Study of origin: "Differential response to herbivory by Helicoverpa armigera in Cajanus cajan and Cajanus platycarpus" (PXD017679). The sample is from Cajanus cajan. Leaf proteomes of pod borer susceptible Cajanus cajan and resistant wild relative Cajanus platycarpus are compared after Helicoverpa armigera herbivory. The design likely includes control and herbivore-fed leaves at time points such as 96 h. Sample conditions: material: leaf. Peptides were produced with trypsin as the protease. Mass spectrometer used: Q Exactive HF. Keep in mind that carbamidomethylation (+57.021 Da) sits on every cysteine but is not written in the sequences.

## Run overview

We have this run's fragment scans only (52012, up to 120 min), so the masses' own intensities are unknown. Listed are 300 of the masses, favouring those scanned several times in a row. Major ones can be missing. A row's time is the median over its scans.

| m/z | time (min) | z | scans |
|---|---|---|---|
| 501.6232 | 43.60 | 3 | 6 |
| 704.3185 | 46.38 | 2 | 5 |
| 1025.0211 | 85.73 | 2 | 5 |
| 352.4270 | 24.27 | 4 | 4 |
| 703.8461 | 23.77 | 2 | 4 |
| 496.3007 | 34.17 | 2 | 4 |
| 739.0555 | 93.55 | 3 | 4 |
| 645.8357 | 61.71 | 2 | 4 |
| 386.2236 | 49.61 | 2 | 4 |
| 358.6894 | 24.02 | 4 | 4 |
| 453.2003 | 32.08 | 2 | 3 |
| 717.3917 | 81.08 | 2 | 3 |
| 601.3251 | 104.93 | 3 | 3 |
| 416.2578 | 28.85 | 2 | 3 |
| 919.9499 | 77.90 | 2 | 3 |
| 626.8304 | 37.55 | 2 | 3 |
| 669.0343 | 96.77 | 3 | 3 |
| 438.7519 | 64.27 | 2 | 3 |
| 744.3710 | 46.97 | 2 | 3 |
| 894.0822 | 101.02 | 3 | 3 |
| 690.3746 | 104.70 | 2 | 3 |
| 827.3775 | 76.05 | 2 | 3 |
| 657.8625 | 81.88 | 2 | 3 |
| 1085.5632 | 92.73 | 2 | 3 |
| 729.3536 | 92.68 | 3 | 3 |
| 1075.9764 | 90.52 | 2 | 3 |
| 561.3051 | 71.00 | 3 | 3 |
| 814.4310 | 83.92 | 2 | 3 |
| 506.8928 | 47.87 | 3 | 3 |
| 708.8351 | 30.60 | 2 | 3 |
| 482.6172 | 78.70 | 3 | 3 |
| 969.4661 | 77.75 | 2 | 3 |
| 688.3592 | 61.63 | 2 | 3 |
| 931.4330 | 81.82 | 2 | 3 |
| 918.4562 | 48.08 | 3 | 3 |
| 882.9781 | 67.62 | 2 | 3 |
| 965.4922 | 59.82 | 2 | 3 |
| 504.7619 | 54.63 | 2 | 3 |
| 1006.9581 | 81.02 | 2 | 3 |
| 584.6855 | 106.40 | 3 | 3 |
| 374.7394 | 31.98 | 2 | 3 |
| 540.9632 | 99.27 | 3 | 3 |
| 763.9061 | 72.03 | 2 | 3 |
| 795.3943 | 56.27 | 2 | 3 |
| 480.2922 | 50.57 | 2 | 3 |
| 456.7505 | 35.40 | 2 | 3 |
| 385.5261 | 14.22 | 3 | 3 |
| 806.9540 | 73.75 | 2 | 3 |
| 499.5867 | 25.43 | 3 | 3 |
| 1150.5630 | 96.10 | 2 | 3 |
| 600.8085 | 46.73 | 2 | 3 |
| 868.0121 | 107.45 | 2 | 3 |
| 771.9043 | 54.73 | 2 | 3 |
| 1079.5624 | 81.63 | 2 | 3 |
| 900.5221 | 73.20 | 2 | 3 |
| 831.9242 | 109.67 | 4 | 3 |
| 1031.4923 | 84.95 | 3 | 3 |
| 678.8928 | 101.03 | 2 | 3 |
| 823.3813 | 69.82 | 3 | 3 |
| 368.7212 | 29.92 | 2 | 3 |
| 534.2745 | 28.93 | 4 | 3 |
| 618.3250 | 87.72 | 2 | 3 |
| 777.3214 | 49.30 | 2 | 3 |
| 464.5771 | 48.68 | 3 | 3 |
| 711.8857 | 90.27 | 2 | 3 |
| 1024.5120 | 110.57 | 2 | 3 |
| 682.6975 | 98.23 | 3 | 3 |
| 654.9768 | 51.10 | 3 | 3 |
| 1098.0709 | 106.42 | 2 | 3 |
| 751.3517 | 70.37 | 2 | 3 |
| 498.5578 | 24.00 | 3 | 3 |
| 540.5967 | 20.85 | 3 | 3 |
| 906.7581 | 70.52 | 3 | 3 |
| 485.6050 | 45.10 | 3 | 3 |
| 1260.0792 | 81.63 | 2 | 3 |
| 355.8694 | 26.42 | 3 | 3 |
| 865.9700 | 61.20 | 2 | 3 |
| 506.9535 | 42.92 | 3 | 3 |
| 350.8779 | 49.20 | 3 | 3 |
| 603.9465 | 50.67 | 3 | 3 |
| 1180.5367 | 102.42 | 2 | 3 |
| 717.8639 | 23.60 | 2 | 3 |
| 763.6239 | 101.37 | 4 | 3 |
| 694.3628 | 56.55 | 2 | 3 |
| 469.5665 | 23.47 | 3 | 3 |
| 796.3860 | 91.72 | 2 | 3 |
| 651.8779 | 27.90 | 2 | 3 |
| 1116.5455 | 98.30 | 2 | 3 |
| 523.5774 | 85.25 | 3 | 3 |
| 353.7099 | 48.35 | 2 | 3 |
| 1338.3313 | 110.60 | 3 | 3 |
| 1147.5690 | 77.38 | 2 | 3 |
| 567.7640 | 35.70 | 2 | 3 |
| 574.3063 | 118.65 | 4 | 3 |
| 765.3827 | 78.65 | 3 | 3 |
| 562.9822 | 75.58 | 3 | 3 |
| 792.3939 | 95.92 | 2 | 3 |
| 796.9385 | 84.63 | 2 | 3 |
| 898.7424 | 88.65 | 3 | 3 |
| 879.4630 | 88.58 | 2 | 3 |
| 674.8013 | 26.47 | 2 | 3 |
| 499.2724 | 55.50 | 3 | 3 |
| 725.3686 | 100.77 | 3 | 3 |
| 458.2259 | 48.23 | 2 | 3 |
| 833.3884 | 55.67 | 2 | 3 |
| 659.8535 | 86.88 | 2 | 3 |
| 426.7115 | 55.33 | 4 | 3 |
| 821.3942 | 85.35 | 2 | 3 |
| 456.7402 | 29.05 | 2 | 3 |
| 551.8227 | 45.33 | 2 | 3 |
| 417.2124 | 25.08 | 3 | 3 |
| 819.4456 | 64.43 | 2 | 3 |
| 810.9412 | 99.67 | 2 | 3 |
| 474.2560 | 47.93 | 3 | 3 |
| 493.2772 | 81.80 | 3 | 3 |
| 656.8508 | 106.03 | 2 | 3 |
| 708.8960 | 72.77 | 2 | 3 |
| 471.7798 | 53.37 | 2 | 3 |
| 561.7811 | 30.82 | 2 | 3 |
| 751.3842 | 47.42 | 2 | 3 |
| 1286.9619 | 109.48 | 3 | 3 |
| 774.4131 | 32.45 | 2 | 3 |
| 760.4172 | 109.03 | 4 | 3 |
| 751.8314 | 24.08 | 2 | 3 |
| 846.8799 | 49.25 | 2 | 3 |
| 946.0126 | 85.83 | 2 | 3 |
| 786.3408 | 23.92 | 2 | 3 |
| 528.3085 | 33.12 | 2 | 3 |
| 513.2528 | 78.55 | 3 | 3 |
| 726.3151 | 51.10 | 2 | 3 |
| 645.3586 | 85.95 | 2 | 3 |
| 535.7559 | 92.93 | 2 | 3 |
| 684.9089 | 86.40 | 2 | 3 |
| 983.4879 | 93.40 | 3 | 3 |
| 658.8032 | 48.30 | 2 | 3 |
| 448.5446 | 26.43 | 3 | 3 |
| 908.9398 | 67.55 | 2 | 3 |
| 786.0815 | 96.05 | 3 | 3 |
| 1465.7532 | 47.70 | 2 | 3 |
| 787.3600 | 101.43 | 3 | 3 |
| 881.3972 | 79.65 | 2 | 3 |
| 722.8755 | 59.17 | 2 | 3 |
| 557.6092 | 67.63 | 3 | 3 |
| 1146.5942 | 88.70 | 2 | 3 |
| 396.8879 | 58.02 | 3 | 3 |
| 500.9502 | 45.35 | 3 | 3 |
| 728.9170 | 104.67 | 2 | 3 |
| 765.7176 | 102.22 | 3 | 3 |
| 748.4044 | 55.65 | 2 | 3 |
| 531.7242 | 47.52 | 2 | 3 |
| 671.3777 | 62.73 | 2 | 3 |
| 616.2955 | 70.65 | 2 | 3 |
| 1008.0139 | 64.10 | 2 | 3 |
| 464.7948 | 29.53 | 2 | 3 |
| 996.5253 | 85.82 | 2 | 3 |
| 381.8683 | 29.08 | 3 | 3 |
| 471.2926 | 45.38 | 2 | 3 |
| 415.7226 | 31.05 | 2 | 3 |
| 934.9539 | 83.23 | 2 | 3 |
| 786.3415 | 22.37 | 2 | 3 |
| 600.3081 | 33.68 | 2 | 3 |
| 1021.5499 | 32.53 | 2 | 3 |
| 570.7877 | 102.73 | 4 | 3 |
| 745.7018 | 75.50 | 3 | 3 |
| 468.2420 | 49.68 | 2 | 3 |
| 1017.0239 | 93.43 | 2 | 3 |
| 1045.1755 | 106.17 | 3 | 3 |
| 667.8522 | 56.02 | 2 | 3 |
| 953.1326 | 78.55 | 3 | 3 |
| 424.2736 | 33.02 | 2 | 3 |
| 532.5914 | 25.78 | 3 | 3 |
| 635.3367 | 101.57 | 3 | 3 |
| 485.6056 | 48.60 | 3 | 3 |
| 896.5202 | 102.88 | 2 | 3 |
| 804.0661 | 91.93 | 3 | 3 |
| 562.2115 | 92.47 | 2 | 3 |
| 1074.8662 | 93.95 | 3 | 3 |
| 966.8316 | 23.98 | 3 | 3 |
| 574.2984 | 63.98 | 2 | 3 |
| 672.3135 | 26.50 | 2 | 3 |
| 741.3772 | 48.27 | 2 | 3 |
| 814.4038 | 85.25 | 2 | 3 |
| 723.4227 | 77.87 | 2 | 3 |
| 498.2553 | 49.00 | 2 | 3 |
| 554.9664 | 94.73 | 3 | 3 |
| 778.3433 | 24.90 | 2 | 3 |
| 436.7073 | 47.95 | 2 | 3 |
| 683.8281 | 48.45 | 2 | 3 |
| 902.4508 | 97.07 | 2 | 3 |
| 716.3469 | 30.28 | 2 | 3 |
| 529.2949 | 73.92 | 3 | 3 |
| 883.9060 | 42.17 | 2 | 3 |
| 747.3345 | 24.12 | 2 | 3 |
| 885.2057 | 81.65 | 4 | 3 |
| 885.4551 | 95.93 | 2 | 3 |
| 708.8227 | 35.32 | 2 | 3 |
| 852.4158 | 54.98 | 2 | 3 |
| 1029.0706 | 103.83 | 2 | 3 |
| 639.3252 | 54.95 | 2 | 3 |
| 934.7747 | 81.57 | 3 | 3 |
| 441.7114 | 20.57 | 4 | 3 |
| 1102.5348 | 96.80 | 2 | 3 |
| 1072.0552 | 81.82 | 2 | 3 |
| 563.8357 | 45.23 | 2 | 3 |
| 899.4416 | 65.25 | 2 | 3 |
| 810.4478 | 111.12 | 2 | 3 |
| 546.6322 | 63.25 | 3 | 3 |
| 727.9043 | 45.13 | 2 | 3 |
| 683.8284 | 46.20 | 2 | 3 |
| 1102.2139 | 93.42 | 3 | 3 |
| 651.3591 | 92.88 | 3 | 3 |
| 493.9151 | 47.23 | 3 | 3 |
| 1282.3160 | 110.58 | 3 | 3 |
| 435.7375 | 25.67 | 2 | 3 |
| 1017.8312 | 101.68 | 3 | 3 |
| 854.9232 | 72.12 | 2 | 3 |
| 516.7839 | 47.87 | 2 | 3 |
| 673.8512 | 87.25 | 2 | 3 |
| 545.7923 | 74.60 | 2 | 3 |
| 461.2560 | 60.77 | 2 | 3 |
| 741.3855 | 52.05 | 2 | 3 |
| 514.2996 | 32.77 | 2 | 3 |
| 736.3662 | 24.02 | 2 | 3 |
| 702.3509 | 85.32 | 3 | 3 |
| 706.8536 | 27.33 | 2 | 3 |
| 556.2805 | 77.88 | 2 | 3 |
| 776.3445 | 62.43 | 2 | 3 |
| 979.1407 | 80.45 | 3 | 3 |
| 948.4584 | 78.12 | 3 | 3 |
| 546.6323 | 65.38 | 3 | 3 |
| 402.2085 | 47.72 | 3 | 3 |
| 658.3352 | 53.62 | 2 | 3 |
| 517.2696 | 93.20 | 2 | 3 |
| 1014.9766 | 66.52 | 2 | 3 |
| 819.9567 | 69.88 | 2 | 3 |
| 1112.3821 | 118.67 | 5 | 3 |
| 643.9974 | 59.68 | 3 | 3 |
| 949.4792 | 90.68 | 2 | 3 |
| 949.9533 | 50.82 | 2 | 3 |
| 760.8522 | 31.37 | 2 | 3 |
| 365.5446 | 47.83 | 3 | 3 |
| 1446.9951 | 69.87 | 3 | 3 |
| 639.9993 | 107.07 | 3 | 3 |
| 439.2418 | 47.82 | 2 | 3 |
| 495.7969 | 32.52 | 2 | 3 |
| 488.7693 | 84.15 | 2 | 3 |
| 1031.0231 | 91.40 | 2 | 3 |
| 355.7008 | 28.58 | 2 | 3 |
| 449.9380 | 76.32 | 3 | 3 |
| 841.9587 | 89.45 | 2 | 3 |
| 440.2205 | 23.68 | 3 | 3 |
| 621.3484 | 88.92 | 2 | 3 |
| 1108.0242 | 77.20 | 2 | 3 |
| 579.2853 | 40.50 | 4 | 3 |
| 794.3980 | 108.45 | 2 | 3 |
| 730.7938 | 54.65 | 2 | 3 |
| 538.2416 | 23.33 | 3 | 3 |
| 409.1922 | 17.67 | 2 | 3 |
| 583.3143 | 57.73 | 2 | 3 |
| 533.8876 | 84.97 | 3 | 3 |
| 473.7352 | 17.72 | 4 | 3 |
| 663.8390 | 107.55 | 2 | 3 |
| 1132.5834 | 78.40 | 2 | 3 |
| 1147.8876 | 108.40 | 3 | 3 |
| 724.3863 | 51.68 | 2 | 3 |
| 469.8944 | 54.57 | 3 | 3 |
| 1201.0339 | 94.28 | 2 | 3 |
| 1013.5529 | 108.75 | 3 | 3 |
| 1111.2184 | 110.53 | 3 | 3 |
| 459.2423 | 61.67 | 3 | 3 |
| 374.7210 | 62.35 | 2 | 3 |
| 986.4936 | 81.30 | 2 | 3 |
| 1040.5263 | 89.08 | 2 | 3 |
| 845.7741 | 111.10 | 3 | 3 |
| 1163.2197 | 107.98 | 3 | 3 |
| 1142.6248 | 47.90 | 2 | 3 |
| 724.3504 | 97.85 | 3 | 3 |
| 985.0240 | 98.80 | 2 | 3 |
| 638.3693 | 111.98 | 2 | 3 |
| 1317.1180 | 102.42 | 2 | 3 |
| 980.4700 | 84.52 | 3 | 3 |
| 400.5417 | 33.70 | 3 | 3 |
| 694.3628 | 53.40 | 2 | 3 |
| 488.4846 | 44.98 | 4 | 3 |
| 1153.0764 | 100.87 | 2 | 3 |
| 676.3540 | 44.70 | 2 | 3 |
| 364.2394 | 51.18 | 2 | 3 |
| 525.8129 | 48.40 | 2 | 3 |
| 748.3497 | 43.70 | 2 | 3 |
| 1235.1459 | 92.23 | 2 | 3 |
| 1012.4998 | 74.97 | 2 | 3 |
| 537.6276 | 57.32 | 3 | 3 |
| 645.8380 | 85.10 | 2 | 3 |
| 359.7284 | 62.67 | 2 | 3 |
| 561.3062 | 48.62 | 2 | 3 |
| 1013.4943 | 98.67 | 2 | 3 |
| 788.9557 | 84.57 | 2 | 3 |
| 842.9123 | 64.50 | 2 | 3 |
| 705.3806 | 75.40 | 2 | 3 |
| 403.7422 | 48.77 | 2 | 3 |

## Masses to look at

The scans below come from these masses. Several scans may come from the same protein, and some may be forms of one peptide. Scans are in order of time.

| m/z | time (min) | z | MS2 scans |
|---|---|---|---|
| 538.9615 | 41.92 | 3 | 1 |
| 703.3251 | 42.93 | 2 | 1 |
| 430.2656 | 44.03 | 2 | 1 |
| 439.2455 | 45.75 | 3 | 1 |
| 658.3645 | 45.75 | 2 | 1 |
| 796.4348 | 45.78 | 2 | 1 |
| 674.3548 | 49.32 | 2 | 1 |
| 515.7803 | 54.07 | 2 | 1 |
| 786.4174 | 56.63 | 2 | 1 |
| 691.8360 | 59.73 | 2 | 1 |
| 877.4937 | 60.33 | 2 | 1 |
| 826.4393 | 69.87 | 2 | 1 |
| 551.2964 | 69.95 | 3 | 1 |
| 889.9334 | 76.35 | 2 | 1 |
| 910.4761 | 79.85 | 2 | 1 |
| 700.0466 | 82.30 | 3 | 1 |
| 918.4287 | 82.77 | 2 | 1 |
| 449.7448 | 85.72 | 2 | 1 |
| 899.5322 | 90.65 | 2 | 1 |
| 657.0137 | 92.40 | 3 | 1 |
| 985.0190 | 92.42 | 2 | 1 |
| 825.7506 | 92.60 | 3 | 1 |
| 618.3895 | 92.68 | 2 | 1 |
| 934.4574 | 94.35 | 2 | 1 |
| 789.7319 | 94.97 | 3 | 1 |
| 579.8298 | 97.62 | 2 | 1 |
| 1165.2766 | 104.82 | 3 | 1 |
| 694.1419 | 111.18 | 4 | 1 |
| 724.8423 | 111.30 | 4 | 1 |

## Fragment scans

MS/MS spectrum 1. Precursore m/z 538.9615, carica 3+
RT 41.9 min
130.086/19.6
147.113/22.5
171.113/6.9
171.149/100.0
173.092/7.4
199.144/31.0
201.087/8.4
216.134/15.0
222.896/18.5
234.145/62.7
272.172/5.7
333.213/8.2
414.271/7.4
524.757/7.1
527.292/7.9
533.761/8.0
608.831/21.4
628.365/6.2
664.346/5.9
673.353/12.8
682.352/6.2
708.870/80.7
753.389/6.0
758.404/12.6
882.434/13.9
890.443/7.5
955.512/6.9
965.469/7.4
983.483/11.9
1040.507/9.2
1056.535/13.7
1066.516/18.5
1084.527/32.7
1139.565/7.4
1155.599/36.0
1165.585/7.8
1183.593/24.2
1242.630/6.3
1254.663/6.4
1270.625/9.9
Peak labels:
- y1-NH3, 130.086
- y1, 147.113
- internal VA, 171.113
- a2, 171.149
- internal AE-CO, 173.092
- b2, 199.144
- internal AE, 201.087
- y2-H2O, 216.134
- y2, 234.145
- y3, 333.213
- y11++, 608.831
- y6, 664.346
- y12++, 673.353
- y13++, 708.870
- y14++, 758.404
- y8, 890.443
Plausible peptides:
#1 VVAEGLRPEETTVSK | 99%
Source protein: CBS domain-containing protein CBSCBSPB3 (KK1_016397, A0A151T4A0)

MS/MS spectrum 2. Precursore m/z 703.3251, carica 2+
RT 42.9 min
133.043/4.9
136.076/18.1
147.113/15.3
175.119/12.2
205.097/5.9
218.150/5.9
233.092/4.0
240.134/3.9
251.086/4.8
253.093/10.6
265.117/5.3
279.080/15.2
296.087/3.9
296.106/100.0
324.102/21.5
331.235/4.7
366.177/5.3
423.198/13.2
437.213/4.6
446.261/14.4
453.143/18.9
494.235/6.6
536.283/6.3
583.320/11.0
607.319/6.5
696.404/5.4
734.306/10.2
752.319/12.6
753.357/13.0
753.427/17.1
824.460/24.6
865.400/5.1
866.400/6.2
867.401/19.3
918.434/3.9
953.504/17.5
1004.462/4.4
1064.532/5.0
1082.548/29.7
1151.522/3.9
Peak labels:
- a1, 133.043
- Y immonium, 136.076
- y1, 147.113
- y2, 218.150
- internal HD, 253.093
- a2, 296.106
- b2, 324.102
- y3, 331.235
- internal LHD, 366.177
- internal GLHD, 423.198
- internal HDIA, 437.213
- y4, 446.261
- b3, 453.143
- y5, 583.320
- y6, 696.404
- y7, 753.427
- y8, 824.460
- y9, 953.504
- y10-H2O, 1064.532
- y10, 1082.548
Plausible peptides:
#1 CYEEAGLHDIAK | 99%
Source protein: Cyclin delta-3 (KK1_013136, A0A151TID8)

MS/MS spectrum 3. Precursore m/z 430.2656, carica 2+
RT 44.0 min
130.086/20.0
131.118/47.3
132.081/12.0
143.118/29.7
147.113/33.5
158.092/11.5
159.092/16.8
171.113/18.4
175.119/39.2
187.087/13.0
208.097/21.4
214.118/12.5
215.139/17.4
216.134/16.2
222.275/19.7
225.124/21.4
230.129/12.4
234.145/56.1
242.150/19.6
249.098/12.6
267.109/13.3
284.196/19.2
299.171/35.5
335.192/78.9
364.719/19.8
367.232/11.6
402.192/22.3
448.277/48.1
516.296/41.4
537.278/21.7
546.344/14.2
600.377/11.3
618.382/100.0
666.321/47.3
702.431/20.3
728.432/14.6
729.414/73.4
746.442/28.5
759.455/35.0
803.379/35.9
Peak labels:
- y1-NH3, 130.086
- internal GI-CO, 143.118
- y1, 147.113
- internal GI, 171.113
- internal LT, 215.139
- y2-H2O, 216.134
- b2-NH3, 225.124
- y2, 234.145
- b2, 242.150
- internal GIL, 284.196
- b3, 299.171
- y3, 335.192
- y7-H2O++, 364.719
- y4, 448.277
- y6-H2O, 600.377
- y6, 618.382
- y7-H2O, 728.432
- y7-NH3, 729.414
- y7, 746.442
Plausible peptides:
#1 IQGILTSK | 99%
Source protein: CBS domain-containing protein CBSCBSPB3 (KK1_016397, A0A151T4A0)

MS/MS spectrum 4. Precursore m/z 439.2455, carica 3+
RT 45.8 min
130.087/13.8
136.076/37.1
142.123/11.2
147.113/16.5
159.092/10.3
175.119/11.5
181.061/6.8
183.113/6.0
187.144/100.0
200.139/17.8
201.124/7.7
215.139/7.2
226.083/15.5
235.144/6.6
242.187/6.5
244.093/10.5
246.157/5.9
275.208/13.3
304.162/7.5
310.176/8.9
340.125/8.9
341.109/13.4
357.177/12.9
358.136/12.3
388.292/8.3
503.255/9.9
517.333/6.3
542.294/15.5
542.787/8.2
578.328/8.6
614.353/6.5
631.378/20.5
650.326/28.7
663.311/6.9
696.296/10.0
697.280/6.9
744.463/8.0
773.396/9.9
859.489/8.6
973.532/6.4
Peak labels:
- y1-NH3, 130.087
- y1, 147.113
- a2, 187.144
- b2, 215.139
- internal NE-H2O, 226.083
- internal LK, 242.187
- internal NE, 244.093
- y2, 275.208
- internal INE, 357.177
- internal QND, 358.136
- y3, 388.292
- y4, 517.333
- y9-H2O++, 542.294
- y9-NH3++, 542.787
- y5-NH3, 614.353
- y5, 631.378
- y6, 744.463
- y7, 859.489
- y8, 973.532
Plausible peptides:
#1 TIQNDINELKK | 99%
Source protein: DUF4079 domain-containing protein (KK1_011253, A0A151TY32)

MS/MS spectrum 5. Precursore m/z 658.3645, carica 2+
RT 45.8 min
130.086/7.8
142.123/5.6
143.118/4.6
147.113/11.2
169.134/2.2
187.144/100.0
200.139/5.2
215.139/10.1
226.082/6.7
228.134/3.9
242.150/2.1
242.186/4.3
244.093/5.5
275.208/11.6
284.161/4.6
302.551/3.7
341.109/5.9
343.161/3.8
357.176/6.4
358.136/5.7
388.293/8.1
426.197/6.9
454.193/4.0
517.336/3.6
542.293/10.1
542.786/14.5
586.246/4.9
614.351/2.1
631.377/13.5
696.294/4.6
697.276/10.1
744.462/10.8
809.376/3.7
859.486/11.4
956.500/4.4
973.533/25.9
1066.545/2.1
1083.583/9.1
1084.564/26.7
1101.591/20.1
The same neutral mass as scan 4, at another charge and at about the same time. The peaks in common include that scan's y1, y2, y3, y4, y5, y6, y7 and y8.
Peak labels:
- y1-NH3, 130.086
- y1, 147.113
- a2, 187.144
- internal IN-CO, 200.139
- b2, 215.139
- internal NE-H2O, 226.082
- internal IN, 228.134
- internal IQ, 242.150
- internal LK, 242.186
- internal NE, 244.093
- y2, 275.208
- internal NDI, 343.161
- internal INE, 357.176
- internal QND, 358.136
- y3, 388.293
- y4, 517.336
- y9-H2O++, 542.293
- y9-NH3++, 542.786
- y5-NH3, 614.351
- y5, 631.377
- y6, 744.462
- y7, 859.486
- y8-NH3, 956.500
- y8, 973.533
- y9-H2O, 1083.583
- y9-NH3, 1084.564
- y9, 1101.591
Plausible peptides:
#1 TIQNDINELKK | 99%
Source protein: DUF4079 domain-containing protein (KK1_011253, A0A151TY32)

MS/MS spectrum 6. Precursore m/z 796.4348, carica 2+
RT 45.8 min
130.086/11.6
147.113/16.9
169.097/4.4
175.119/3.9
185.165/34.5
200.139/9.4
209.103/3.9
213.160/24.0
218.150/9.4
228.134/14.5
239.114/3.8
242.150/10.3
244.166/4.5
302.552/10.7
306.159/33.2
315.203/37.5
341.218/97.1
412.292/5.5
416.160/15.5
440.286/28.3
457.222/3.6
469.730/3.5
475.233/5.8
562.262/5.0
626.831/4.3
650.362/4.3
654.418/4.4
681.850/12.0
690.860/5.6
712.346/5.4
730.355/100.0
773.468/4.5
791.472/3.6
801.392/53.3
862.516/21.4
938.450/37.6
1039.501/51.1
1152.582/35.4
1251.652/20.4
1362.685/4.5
Peak labels:
- y1-NH3, 130.086
- y1, 147.113
- internal AP, 169.097
- a2, 185.165
- y2-H2O, 200.139
- internal HA, 209.103
- b2, 213.160
- y2, 218.150
- internal QV, 228.134
- internal TH, 239.114
- internal IQ, 242.150
- y3, 315.203
- b3, 341.218
- a4, 412.292
- internal PASC, 416.160
- b4, 440.286
- y4-H2O, 457.222
- y9++, 469.730
- y4, 475.233
- y5, 562.262
- b6, 654.418
- y13-NH3++, 681.850
- y7-H2O, 712.346
- y7, 730.355
- b7-H2O, 773.468
- b7, 791.472
- y8, 801.392
- b8, 862.516
- y9, 938.450
- y10, 1039.501
- y11, 1152.582
- y12, 1251.652
- y13-NH3, 1362.685
Plausible peptides:
#1 VIQVITHAPASCPAK | 99%
Source protein: Subtilisin-like protease (KK1_021953, A0A151TMP3)

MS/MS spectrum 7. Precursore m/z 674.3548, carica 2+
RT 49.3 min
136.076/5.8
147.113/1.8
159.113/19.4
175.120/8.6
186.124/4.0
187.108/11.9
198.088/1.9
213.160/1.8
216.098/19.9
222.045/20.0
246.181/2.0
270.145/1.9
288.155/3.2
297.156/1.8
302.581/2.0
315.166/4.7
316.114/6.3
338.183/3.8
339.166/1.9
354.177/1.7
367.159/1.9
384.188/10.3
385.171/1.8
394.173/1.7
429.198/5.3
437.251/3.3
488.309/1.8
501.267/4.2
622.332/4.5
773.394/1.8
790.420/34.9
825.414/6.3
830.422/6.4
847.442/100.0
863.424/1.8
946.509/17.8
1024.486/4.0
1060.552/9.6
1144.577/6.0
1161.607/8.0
Peak labels:
- Y immonium, 136.076
- a2, 159.113
- y1, 175.120
- b2, 187.108
- internal TN-H2O, 198.088
- internal TN, 216.098
- b3-H2O, 270.145
- b3, 288.155
- internal VTN-H2O, 297.156
- internal VTN, 315.166
- y2, 338.183
- internal PANA, 354.177
- b4-H2O, 384.188
- b4-NH3, 385.171
- y3, 437.251
- b5, 501.267
- y5, 622.332
- y7-NH3, 773.394
- y7, 790.420
- y8-NH3, 830.422
- y8, 847.442
- y9, 946.509
- y10, 1060.552
- y11-NH3, 1144.577
- y11, 1161.607
Plausible peptides:
#1 SVTNVGPANAVYR | 99%
Source protein: Subtilisin-like protease (KK1_021953, A0A151TMP3)

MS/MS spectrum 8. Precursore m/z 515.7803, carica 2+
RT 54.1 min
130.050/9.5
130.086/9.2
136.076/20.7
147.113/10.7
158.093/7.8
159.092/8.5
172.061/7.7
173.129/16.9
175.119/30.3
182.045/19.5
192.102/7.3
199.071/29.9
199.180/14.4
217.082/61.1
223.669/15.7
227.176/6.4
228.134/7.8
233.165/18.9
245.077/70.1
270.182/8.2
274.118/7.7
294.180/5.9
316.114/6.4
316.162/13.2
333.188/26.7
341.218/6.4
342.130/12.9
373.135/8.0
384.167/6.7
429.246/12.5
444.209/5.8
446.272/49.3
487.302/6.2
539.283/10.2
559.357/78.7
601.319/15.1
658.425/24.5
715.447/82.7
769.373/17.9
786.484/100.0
Peak labels:
- y1-NH3, 158.093
- y1, 175.119
- internal II-CO, 199.180
- a2, 217.082
- internal II, 227.176
- internal IN, 228.134
- b2, 245.077
- b3, 316.114
- internal IIN, 341.218
- y6, 715.447
- y7, 786.484
Plausible peptides:
#1 DEAIINSIR | 30%
Source protein: tRNA (Cytosine-5-)-methyltransferase NSUN2 (KK1_029019, A0A151S3D4), if the peptide is right

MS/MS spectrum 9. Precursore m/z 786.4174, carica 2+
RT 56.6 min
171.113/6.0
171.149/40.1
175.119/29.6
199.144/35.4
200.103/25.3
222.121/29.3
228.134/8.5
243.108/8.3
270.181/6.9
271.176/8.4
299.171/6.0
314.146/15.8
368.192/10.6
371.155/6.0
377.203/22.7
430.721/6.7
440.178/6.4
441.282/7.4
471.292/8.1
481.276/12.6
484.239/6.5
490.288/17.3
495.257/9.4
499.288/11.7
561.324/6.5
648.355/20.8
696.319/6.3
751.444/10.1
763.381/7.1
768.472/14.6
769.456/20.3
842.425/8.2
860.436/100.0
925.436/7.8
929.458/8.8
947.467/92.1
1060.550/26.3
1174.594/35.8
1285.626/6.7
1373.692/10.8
Peak labels:
- internal VA, 171.113
- a2, 171.149
- b2, 199.144
- internal AQ, 200.103
- internal NL, 228.134
- internal QN, 243.108
- b3, 270.181
- internal VAQ, 299.171
- internal AQN, 314.146
- internal PDSA, 371.155
- y3, 377.203
- y8++, 430.721
- internal PDSAL, 484.239
- y4, 490.288
- b5-NH3, 495.257
- y5, 561.324
- y6, 648.355
- y7, 763.381
- y8-H2O, 842.425
- y8, 860.436
- y9-H2O, 929.458
- y9, 947.467
- y10, 1060.550
- y11, 1174.594
- y12-NH3, 1285.626
- y13, 1373.692
Plausible peptides:
#1 VVAQNLSPDSALTEK | 99%
Source protein: CBS domain-containing protein CBSCBSPB3 (KK1_016397, A0A151T4A0)

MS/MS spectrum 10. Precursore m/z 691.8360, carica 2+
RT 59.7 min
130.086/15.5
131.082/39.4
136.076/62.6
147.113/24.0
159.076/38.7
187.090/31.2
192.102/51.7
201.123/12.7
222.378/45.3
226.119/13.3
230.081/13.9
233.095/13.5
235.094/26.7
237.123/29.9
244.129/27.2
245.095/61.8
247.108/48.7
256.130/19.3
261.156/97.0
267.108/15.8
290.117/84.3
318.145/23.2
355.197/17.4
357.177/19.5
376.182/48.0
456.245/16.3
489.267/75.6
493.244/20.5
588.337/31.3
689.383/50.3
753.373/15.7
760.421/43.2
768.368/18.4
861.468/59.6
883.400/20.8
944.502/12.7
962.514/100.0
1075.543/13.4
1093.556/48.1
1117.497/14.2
Peak labels:
- y1-NH3, 130.086
- a2, 131.082
- y1, 147.113
- b2, 159.076
- internal TV, 201.123
- internal MT, 233.095
- y2-NH3, 244.129
- y2, 261.156
- b3, 290.117
- y3, 376.182
- y4, 489.267
- y5, 588.337
- y6, 689.383
- y7, 760.421
- y8, 861.468
- y9-H2O, 944.502
- y9, 962.514
- y10-H2O, 1075.543
- y10, 1093.556
Plausible peptides:
#1 SAMMTTATVLDNK | 99%
Source protein: Subtilisin-like protease (KK1_021953, A0A151TMP3)

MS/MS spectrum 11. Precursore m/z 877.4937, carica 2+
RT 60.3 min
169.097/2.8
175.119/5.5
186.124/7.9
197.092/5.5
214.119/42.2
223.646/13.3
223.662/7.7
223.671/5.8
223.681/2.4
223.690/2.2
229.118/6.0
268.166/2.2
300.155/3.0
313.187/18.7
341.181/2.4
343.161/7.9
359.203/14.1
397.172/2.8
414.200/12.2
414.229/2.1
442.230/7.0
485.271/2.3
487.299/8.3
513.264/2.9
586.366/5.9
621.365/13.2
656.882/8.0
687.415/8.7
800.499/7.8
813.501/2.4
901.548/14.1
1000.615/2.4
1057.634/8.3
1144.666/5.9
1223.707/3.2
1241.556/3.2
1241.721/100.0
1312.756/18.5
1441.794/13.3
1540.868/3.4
Peak labels: none
Plausible peptides: unidentified

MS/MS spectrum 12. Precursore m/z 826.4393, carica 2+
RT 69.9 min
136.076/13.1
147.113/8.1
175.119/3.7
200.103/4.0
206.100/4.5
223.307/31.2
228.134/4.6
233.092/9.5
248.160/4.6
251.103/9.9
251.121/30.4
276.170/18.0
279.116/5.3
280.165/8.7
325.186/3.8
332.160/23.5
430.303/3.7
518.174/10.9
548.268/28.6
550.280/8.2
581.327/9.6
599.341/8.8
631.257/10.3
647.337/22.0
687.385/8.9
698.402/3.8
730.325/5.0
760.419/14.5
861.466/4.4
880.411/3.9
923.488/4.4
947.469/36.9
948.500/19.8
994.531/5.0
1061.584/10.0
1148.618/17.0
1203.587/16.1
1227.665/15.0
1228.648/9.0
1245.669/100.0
Peak labels:
- y1, 147.113
- y2, 248.160
- a2, 251.121
- internal FK, 276.170
- b2, 279.116
- y5, 548.268
- internal PSLSTI, 599.341
- y6, 647.337
- y13++, 687.385
- y7, 760.419
- y8, 861.466
- y9, 948.500
- y10, 1061.584
- y11, 1148.618
- y12-H2O, 1227.665
- y12-NH3, 1228.648
- y12, 1245.669
Plausible peptides:
#1 MFKPSLSTIVGENTK | 99%
Source protein: CBS domain-containing protein CBSCBSPB3 (KK1_016397, A0A151T4A0)

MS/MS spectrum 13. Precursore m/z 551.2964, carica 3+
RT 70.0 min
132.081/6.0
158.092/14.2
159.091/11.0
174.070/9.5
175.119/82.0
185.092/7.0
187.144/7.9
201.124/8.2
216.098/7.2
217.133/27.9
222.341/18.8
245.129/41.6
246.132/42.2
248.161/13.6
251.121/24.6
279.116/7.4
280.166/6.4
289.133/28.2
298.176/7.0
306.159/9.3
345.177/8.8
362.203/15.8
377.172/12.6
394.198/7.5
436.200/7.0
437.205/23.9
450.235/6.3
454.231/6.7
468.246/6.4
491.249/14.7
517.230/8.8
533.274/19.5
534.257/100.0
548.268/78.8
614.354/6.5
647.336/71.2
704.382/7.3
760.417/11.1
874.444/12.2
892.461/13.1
Same neutral mass as scan 12, at another charge and at about the same time. Shared peaks include that scan's b2, y2, y5, y6 and y7.
Peak labels:
- y2, 248.161
- a2, 251.121
- b2, 279.116
- internal PSL-H2O, 280.166
- internal PSL, 298.176
- y3-NH3, 345.177
- y3, 362.203
- y4, 491.249
- y5, 548.268
- y6, 647.336
- b6, 704.382
- y7, 760.417
- b8-H2O, 874.444
- b8, 892.461
Plausible peptides:
#1 MFKPSLSTIVGENTK | 99%
Source protein: CBS domain-containing protein CBSCBSPB3 (KK1_016397, A0A151T4A0)

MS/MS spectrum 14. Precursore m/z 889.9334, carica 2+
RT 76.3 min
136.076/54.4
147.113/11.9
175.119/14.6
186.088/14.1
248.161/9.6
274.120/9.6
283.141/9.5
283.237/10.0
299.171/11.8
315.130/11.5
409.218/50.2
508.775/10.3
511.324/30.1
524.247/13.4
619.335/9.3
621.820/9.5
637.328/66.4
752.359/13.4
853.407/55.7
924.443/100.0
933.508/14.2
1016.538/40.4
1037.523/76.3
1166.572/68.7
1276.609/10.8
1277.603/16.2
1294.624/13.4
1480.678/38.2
Peak labels:
- y1, 175.119
- internal GQ, 186.088
- b3, 299.171
- internal QGE, 315.130
- y3, 409.218
- y4, 524.247
- y5, 637.328
- y6, 752.359
- y7, 853.407
- y8, 924.443
- y9, 1037.523
- y10, 1166.572
- y11-H2O, 1276.609
- y11-NH3, 1277.603
- y11, 1294.624
- y13, 1480.678
Plausible peptides:
#1 LGQGEQELATDLDFSR | 99%
Source protein: Intron-binding protein aquarius (KK1_032662, A0A151RTC9)

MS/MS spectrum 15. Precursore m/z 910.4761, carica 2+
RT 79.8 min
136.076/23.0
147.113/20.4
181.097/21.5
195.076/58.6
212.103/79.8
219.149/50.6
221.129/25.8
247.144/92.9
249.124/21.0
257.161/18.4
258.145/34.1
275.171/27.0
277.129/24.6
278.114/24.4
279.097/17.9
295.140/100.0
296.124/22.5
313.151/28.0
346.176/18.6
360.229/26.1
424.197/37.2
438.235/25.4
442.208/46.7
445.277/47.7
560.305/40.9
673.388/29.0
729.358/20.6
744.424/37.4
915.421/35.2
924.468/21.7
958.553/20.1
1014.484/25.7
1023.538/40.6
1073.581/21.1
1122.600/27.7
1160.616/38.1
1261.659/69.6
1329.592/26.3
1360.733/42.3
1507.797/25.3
Peak labels:
- y1, 147.113
- b2-NH3, 195.076
- b2, 212.103
- internal FV-CO, 219.149
- internal TF-CO, 221.129
- internal FV, 247.144
- internal TF, 249.124
- y2-H2O, 257.161
- y2-NH3, 258.145
- y2, 275.171
- b3-H2O, 295.140
- b3-NH3, 296.124
- b3, 313.151
- internal PTF, 346.176
- b4-H2O, 442.208
- y4, 445.277
- y5, 560.305
- y6, 673.388
- b7-H2O, 729.358
- y7, 744.424
- y9, 958.553
- y10, 1073.581
- y11, 1160.616
- y12, 1261.659
- y13, 1360.733
- y14, 1507.797
Plausible peptides:
#1 NPTFVTSDTLALDAVQK | 99%
Source protein: CBS domain-containing protein CBSCBSPB3 (KK1_016397, A0A151T4A0)

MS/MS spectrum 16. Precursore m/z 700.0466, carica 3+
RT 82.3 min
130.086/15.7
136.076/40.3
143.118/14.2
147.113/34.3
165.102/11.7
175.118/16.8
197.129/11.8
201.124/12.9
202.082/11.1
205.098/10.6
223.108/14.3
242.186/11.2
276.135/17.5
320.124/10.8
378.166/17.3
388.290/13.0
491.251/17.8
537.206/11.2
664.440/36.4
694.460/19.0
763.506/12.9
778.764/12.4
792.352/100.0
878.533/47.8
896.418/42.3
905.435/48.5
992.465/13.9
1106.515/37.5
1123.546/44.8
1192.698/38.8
Peak labels:
- y1-NH3, 130.086
- Y immonium, 136.076
- y1, 147.113
- internal IS, 201.124
- internal SN, 202.082
- internal LK, 242.186
- internal GDF, 320.124
- internal DVY, 378.166
- y3, 388.290
- internal LDVY, 491.251
- y5, 664.440
- y6, 763.506
- b8, 792.352
- y7, 878.533
- b9, 905.435
- b10, 992.465
- b11, 1106.515
- y10, 1192.698
Plausible peptides:
#1 KGDFAESGISNLDVYLLKK picked at isotope +1 | 99%
Source protein: Cyclin delta-3 (KK1_013136, A0A151TID8)

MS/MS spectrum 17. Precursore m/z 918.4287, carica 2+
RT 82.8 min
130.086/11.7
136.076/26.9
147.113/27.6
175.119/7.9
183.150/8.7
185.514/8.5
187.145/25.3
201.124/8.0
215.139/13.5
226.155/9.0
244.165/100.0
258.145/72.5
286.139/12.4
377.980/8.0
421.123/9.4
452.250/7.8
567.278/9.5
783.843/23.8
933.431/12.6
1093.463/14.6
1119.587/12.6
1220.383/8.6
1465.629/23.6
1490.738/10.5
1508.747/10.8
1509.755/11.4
Peak labels:
- y1-NH3, 130.086
- y1, 147.113
- internal SL, 201.124
- y2-H2O, 226.155
- y2, 244.165
- b3, 258.145
- internal LGD, 286.139
- internal CME, 421.123
- y8, 933.431
- y9, 1093.463
- y13, 1465.629
Plausible peptides:
#1 SGILGDSLCMENSLDPK | 90%
Source protein: Subtilisin-like protease (KK1_021953, A0A151TMP3)

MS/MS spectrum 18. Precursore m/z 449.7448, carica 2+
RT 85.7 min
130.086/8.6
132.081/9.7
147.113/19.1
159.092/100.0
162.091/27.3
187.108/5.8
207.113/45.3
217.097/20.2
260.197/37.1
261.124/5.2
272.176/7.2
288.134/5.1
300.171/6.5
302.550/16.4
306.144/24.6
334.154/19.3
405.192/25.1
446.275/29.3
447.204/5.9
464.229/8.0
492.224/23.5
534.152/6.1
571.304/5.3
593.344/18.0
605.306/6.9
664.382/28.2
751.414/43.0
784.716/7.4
Peak labels:
- y1-NH3, 130.086
- y1, 147.113
- W immonium, 159.092
- a2, 207.113
- b2-H2O, 217.097
- y2, 260.197
- internal WL-CO, 272.176
- b3-H2O, 288.134
- internal WL, 300.171
- b3, 306.144
- internal FW, 334.154
- internal AFW, 405.192
- y3, 446.275
- internal SAFW, 492.224
- y4, 593.344
- y5, 664.382
- y6, 751.414
Plausible peptides:
#1 FSAFWLK | 99%
Source protein: Beta-glucosidase 44 (KK1_016826, A0A151T5H2)

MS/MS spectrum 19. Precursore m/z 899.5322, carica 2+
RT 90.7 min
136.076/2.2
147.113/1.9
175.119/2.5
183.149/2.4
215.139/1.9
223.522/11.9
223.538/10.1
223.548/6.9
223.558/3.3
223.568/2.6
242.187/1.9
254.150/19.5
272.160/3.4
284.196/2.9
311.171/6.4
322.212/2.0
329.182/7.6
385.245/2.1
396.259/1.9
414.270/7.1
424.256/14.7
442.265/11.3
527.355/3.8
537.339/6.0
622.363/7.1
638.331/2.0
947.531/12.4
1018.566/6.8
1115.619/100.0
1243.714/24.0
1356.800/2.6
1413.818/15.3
Peak labels:
- y1, 175.119
- internal TI, 215.139
- internal IK, 242.187
- b3-H2O, 254.150
- b3, 272.160
- internal ILG, 284.196
- b4, 385.245
- internal GIKP, 396.259
- a5, 414.270
- b5-H2O, 424.256
- b5, 442.265
- b6-H2O, 537.339
- y12++, 622.363
- y6, 638.331
- y9, 947.531
- y10, 1018.566
- y11, 1115.619
- y12, 1243.714
- y13, 1356.800
- y14, 1413.818
Plausible peptides:
#1 GTILGIKPAPVLASFSAR | 99%
Source protein: Subtilisin-like protease (KK1_021953, A0A151TMP3)

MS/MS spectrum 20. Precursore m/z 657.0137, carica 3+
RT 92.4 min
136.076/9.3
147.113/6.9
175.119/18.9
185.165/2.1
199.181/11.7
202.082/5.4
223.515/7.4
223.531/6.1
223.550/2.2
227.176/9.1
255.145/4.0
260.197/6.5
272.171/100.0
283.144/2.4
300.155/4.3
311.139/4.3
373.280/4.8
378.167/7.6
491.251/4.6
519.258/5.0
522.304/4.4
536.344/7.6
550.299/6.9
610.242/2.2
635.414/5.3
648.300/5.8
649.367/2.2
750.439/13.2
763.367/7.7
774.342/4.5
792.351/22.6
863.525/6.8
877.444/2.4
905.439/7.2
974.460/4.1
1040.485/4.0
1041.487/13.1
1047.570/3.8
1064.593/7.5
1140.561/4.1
Peak labels:
- Y immonium, 136.076
- y1, 147.113
- y2, 260.197
- b3-H2O, 283.144
- y3, 373.280
- internal DVY, 378.167
- internal LDVY, 491.251
- b5, 519.258
- y4, 536.344
- y5, 635.414
- b6, 648.300
- y6, 750.439
- b8-H2O, 774.342
- b8, 792.351
- y7, 863.525
- a9, 877.444
- b9, 905.439
- b10-H2O, 974.460
- y9-NH3, 1047.570
- y9, 1064.593
Plausible peptides:
#1 KGDFAESGISNLDVYLLK | 99%
Source protein: Cyclin delta-3 (KK1_013136, A0A151TID8)

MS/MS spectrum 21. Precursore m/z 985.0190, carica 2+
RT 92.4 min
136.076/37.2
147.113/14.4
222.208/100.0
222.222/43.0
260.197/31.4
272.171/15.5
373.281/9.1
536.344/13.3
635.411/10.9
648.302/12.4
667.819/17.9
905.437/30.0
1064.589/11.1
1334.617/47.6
Same neutral mass as scan 20, in a different charge state and at about the same time. The peaks in common include scan 20's b6, b9, y1, y2, y3, y4, y5 and y9.
Peak labels:
- Y immonium, 136.076
- y1, 147.113
- y2, 260.197
- y3, 373.281
- y4, 536.344
- y5, 635.411
- b6, 648.302
- b13++, 667.819
- b9, 905.437
- y9, 1064.589
- b13, 1334.617
Plausible peptides:
#1 KGDFAESGISNLDVYLLK | 90%
Source protein: Cyclin delta-3 (KK1_013136, A0A151TID8)

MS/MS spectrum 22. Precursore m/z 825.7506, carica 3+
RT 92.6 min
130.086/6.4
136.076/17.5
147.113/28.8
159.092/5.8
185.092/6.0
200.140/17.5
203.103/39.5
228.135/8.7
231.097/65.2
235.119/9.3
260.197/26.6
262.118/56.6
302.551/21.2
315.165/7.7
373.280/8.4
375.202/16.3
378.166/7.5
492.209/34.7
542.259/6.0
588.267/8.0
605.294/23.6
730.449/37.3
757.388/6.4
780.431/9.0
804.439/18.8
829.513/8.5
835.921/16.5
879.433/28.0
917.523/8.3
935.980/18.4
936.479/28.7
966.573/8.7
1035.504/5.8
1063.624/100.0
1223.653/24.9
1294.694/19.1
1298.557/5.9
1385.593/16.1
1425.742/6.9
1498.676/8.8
Peak labels:
- y1-NH3, 130.086
- y1, 147.113
- internal NI-CO, 200.140
- a2, 203.103
- internal NI, 228.135
- b2, 231.097
- internal PH, 235.119
- y2, 260.197
- internal FN, 262.118
- internal VSGA, 315.165
- y3, 373.280
- internal FNI, 375.202
- b3, 378.166
- b4, 492.209
- b5-NH3, 588.267
- b5, 605.294
- y8, 730.449
- y9, 829.513
- y17++, 835.921
- y18++, 879.433
- y19++, 935.980
- y19++ M+1, 936.479
- y10, 966.573
- y11, 1063.624
- y12, 1223.653
- y13, 1294.694
- y14, 1425.742
Plausible peptides:
#1 TEFNILSGTSMACPHVSGAAALLK | 99%
Source protein: Subtilisin-like protease (KK1_021953, A0A151TMP3)

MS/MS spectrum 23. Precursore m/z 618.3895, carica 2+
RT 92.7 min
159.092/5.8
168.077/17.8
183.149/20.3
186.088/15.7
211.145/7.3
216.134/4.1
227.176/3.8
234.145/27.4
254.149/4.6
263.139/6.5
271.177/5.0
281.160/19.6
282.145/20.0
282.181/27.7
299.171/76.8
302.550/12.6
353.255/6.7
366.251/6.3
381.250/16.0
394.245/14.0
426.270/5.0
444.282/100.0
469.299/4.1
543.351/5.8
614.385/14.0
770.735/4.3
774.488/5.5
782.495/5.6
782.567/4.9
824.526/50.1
Peak labels:
- b2-H2O, 168.077
- internal IP-CO, 183.149
- b2, 186.088
- internal IP, 211.145
- y2-H2O, 216.134
- internal LI, 227.176
- y2, 234.145
- a3, 271.177
- b3-H2O, 281.160
- b3-NH3, 282.145
- internal PLA, 282.181
- b3, 299.171
- internal GLIP, 381.250
- b4-H2O, 394.245
- y4-H2O, 426.270
- y4, 444.282
- y5, 543.351
- y6, 614.385
- b8-H2O, 774.488
- y8, 824.526
Plausible peptides:
#1 QGLIPLAVPLSK | 99%
Source protein: Cyclin delta-3 (KK1_013136, A0A151TID8)

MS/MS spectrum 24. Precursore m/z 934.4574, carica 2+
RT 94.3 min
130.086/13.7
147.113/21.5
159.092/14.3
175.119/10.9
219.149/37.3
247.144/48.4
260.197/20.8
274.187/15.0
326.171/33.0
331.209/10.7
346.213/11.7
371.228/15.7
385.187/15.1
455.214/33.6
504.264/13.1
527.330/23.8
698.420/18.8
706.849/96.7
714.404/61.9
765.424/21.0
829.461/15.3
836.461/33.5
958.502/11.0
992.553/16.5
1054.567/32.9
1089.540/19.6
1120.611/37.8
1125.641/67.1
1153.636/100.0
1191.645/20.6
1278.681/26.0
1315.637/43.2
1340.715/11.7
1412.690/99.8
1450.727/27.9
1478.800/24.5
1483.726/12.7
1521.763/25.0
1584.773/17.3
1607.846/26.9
Peak labels:
- W immonium, 159.092
- y1, 175.119
- y2, 274.187
- b3, 385.187
- y6, 698.420
- y12++, 706.849
- y7, 829.461
- y8, 958.502
- y9, 1089.540
- y11, 1315.637
- y12, 1412.690
- y13, 1483.726
- y14, 1584.773
Plausible peptides:
#1 WPTAPPEMEMPVVEVR | 99%
Source protein: Cyclin delta-3 (KK1_013136, A0A151TID8)
Likely interfering peptide: VFVAGDSAGANIASYLGVR, charge 2, m/z 933.99; its peaks: b2 247.144, y3 331.209, b3 346.213, y7 765.424, y9 992.553, y11 1120.611, y12 1191.645, y13 1278.681, y15 1450.727, y16 1521.763

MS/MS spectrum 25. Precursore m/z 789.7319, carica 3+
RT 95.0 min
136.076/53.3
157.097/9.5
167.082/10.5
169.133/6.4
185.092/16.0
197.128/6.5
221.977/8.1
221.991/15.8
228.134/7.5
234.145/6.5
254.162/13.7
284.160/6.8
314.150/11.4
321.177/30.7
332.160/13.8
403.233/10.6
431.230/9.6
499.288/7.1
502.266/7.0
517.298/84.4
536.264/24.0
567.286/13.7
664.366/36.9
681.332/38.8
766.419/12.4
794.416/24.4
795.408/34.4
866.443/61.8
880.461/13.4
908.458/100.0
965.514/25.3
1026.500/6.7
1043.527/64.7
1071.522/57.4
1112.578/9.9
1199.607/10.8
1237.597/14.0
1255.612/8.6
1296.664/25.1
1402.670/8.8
Peak labels:
- Y immonium, 136.076
- internal PS-CO, 157.097
- internal PS-H2O, 167.082
- internal PV-CO, 169.133
- internal PS, 185.092
- internal PV, 197.128
- internal NL, 228.134
- y2, 234.145
- b2, 254.162
- internal PVS, 284.160
- internal PSF-H2O, 314.150
- y3, 321.177
- internal PSF, 332.160
- internal PSFV, 431.230
- y5-H2O, 499.288
- internal PSFVA, 502.266
- y5, 517.298
- b9++, 536.264
- b5, 567.286
- y6, 664.366
- b6, 681.332
- a7, 766.419
- b7, 794.416
- y7, 795.408
- y8, 866.443
- a8, 880.461
- b8, 908.458
- y9, 965.514
- a9, 1043.527
- b9, 1071.522
- y10, 1112.578
- y11, 1199.607
- b11-H2O, 1237.597
- b11, 1255.612
- y12, 1296.664
- b12, 1402.670
Plausible peptides:
#1 RPSPENLNYPSFVAMFPVSSK | 99%
Source protein: Subtilisin-like protease (KK1_021953, A0A151TMP3)

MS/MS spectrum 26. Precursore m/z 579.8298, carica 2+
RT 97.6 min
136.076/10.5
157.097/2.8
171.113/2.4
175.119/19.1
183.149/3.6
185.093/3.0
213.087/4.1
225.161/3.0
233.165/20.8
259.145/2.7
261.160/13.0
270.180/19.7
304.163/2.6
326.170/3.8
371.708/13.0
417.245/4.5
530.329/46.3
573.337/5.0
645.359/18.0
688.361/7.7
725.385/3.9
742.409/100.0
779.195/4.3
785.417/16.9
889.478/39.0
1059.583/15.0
Peak labels:
- b2, 157.097
- internal GI, 171.113
- y1, 175.119
- internal PD-CO, 185.093
- internal PD, 213.087
- internal IF-CO, 233.165
- internal IF, 261.160
- b3, 270.180
- y2, 304.163
- internal PDI, 326.170
- y6++, 371.708
- b4, 417.245
- y4, 530.329
- y5, 645.359
- y6-NH3, 725.385
- b7, 742.409
- y7, 889.478
- y9, 1059.583
Plausible peptides:
#1 VGIFPDILER | 99%
Source protein: Cyclin delta-3 (KK1_013136, A0A151TID8)

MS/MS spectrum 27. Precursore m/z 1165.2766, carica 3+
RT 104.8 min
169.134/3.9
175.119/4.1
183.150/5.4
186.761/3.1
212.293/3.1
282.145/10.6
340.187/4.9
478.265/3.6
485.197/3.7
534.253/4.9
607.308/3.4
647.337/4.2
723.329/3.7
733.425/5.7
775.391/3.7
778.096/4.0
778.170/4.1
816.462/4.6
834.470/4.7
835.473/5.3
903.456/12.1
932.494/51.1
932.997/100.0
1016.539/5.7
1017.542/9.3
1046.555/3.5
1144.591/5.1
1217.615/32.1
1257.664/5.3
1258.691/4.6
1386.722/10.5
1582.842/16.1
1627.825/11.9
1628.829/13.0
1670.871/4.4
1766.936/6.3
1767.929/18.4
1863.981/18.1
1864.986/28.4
Peak labels:
- y1, 175.119
- internal PPS, 282.145
- internal PPSPV, 478.265
- y4, 534.253
- internal PPSPVE, 607.308
- y5, 647.337
- b7-NH3, 733.425
- y6, 775.391
- b8-NH3, 834.470
- y7, 903.456
- y16++, 932.494
- y16++ M+1, 932.997
- y8, 1016.539
- b10-NH3, 1046.555
- y9, 1144.591
- b12-NH3, 1217.615
- y10, 1257.664
- y11, 1386.722
- y13, 1582.842
- y15, 1766.936
- y16, 1863.981
- y16 M+1, 1864.986
Plausible peptides:
#1 QVKPTPVTPDGNPVEAPPSPVELQIQQLTEER | 90%
Source protein: DUF4079 domain-containing protein (KK1_011253, A0A151TY32)

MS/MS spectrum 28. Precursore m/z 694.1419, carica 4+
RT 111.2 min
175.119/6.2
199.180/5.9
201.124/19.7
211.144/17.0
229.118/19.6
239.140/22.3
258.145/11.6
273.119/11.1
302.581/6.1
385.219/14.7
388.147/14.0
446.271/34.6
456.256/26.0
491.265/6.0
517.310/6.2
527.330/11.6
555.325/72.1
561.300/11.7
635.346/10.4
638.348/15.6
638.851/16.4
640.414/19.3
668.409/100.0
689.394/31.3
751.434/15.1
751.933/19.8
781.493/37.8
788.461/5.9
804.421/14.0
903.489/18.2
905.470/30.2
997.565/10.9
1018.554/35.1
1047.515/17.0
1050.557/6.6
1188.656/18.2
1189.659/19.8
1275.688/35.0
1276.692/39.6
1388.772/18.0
Peak labels:
- y1, 175.119
- internal LS, 201.124
- internal ID, 229.118
- internal LSG, 258.145
- internal SNA, 273.119
- b3, 385.219
- internal DSNA, 388.147
- y4, 446.271
- b4, 456.256
- a5, 527.330
- b5, 555.325
- y5, 561.300
- b12++, 635.346
- y12++, 638.348
- y12++ M+1, 638.851
- a6, 640.414
- b6, 668.409
- y6, 689.394
- y14++, 751.434
- y14++ M+1, 751.933
- b7, 781.493
- y7, 804.421
- y8, 905.470
- b9, 997.565
- y9, 1018.554
- y11, 1188.656
- y11 M+1, 1189.659
- y12, 1275.688
- y12 M+1, 1276.692
- y13, 1388.772
Plausible peptides:
#1 RIDAVLLTDSNALLSGILTDKDVATR picked at isotope +3 | 99%
Source protein: CBS domain-containing protein CBSCBSPB3 (KK1_016397, A0A151T4A0)

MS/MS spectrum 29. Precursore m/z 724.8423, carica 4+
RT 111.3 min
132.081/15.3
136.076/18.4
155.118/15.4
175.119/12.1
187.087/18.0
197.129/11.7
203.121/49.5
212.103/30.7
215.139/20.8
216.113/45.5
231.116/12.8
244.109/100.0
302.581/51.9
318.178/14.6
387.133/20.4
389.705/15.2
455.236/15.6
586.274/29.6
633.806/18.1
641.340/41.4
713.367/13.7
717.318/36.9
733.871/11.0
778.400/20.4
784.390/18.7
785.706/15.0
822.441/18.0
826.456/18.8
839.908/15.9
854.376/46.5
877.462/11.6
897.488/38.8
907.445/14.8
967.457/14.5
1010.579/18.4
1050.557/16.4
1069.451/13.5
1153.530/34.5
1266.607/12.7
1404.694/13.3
Peak labels:
- a2, 203.121
- b2, 231.116
- y3, 318.178
- internal PEC, 387.133
- y4, 455.236
- y5, 586.274
- y11++, 633.806
- y6, 717.318
- y13++, 733.871
- y14++, 784.390
- y15-H2O++, 839.908
- y7, 854.376
- y8, 967.457
- b10-H2O, 1069.451
- y10, 1153.530
- y11, 1266.607
Plausible peptides:
#1 VMTPNPECASLETTVLDALHMMHNGK | 90%
Source protein: CBS domain-containing protein CBSCBSPB3 (KK1_016397, A0A151T4A0)

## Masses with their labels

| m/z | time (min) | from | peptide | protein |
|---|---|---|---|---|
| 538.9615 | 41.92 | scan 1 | VVAEGLRPEETTVSK | CBS domain-containing protein CBSCBSPB3 (A0A151T4A0) |
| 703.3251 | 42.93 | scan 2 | CYEEAGLHDIAK | Cyclin delta-3 (A0A151TID8) |
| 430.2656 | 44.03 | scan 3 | IQGILTSK | CBS domain-containing protein CBSCBSPB3 (A0A151T4A0) |
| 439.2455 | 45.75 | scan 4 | TIQNDINELKK | DUF4079 domain-containing protein (A0A151TY32) |
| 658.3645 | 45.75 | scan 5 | TIQNDINELKK | DUF4079 domain-containing protein (A0A151TY32) |
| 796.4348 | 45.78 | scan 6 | VIQVITHAPASCPAK | Subtilisin-like protease (A0A151TMP3) |
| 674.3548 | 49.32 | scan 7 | SVTNVGPANAVYR | Subtilisin-like protease (A0A151TMP3) |
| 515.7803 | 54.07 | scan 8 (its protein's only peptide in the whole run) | DEAIINSIR (only a guess) | tRNA (Cytosine-5-)-methyltransferase NSUN2 (A0A151S3D4), if the peptide is right (rests on one peptide) |
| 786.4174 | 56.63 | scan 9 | VVAQNLSPDSALTEK | CBS domain-containing protein CBSCBSPB3 (A0A151T4A0) |
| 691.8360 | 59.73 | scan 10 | SAMMTTATVLDNK | Subtilisin-like protease (A0A151TMP3) |
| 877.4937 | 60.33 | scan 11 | unknown | - |
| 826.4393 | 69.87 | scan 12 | MFKPSLSTIVGENTK | CBS domain-containing protein CBSCBSPB3 (A0A151T4A0) |
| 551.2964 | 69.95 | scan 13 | MFKPSLSTIVGENTK | CBS domain-containing protein CBSCBSPB3 (A0A151T4A0) |
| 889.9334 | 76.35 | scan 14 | LGQGEQELATDLDFSR | Intron-binding protein aquarius (A0A151RTC9) |
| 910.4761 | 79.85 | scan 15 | NPTFVTSDTLALDAVQK | CBS domain-containing protein CBSCBSPB3 (A0A151T4A0) |
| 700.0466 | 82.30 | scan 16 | KGDFAESGISNLDVYLLKK picked at isotope +1 | Cyclin delta-3 (A0A151TID8) |
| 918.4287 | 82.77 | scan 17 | SGILGDSLCMENSLDPK | Subtilisin-like protease (A0A151TMP3) |
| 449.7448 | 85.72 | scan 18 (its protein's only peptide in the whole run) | FSAFWLK | Beta-glucosidase 44 (A0A151T5H2) (rests on one peptide) |
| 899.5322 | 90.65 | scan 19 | GTILGIKPAPVLASFSAR | Subtilisin-like protease (A0A151TMP3) |
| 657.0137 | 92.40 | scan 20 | KGDFAESGISNLDVYLLK | Cyclin delta-3 (A0A151TID8) |
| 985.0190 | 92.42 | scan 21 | KGDFAESGISNLDVYLLK | Cyclin delta-3 (A0A151TID8) |
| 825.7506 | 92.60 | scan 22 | TEFNILSGTSMACPHVSGAAALLK | Subtilisin-like protease (A0A151TMP3) |
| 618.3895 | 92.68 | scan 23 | QGLIPLAVPLSK | Cyclin delta-3 (A0A151TID8) |
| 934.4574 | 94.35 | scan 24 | WPTAPPEMEMPVVEVR | Cyclin delta-3 (A0A151TID8) |
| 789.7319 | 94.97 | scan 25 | RPSPENLNYPSFVAMFPVSSK | Subtilisin-like protease (A0A151TMP3) |
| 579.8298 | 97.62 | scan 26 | VGIFPDILER | Cyclin delta-3 (A0A151TID8) |
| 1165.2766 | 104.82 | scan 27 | QVKPTPVTPDGNPVEAPPSPVELQIQQLTEER | DUF4079 domain-containing protein (A0A151TY32) |
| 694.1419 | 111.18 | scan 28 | RIDAVLLTDSNALLSGILTDKDVATR picked at isotope +3 | CBS domain-containing protein CBSCBSPB3 (A0A151T4A0) |
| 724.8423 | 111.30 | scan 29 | VMTPNPECASLETTVLDALHMMHNGK | CBS domain-containing protein CBSCBSPB3 (A0A151T4A0) |

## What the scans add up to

- Scans 1, 3, 9, 12, 13, 15, 28 and 29: 7 peptides of CBS domain-containing protein CBSCBSPB3 (KK1_016397, A0A151T4A0). These scans cover residues 64-104, 109-125, 198-212, 245-252 and 258-298 of its 521 residues.
- Scans 2, 16, 20, 21, 23, 24 and 26: 6 peptides of Cyclin delta-3 (KK1_013136, A0A151TID8). These scans cover residues 77-88, 100-115, 163-191 and 327-338 of its 344 residues.
- Scans 4, 5 and 27: 2 peptides of DUF4079 domain-containing protein (KK1_011253, A0A151TY32). These scans cover residues 23-65 of its 175 residues.
- Scans 6, 7, 10, 17, 19, 22 and 25: 7 peptides of Subtilisin-like protease (KK1_021953, A0A151TMP3). These scans cover residues 152-168, 249-266, 307-330, 343-355, 410-445 and 455-467 of its 540 residues.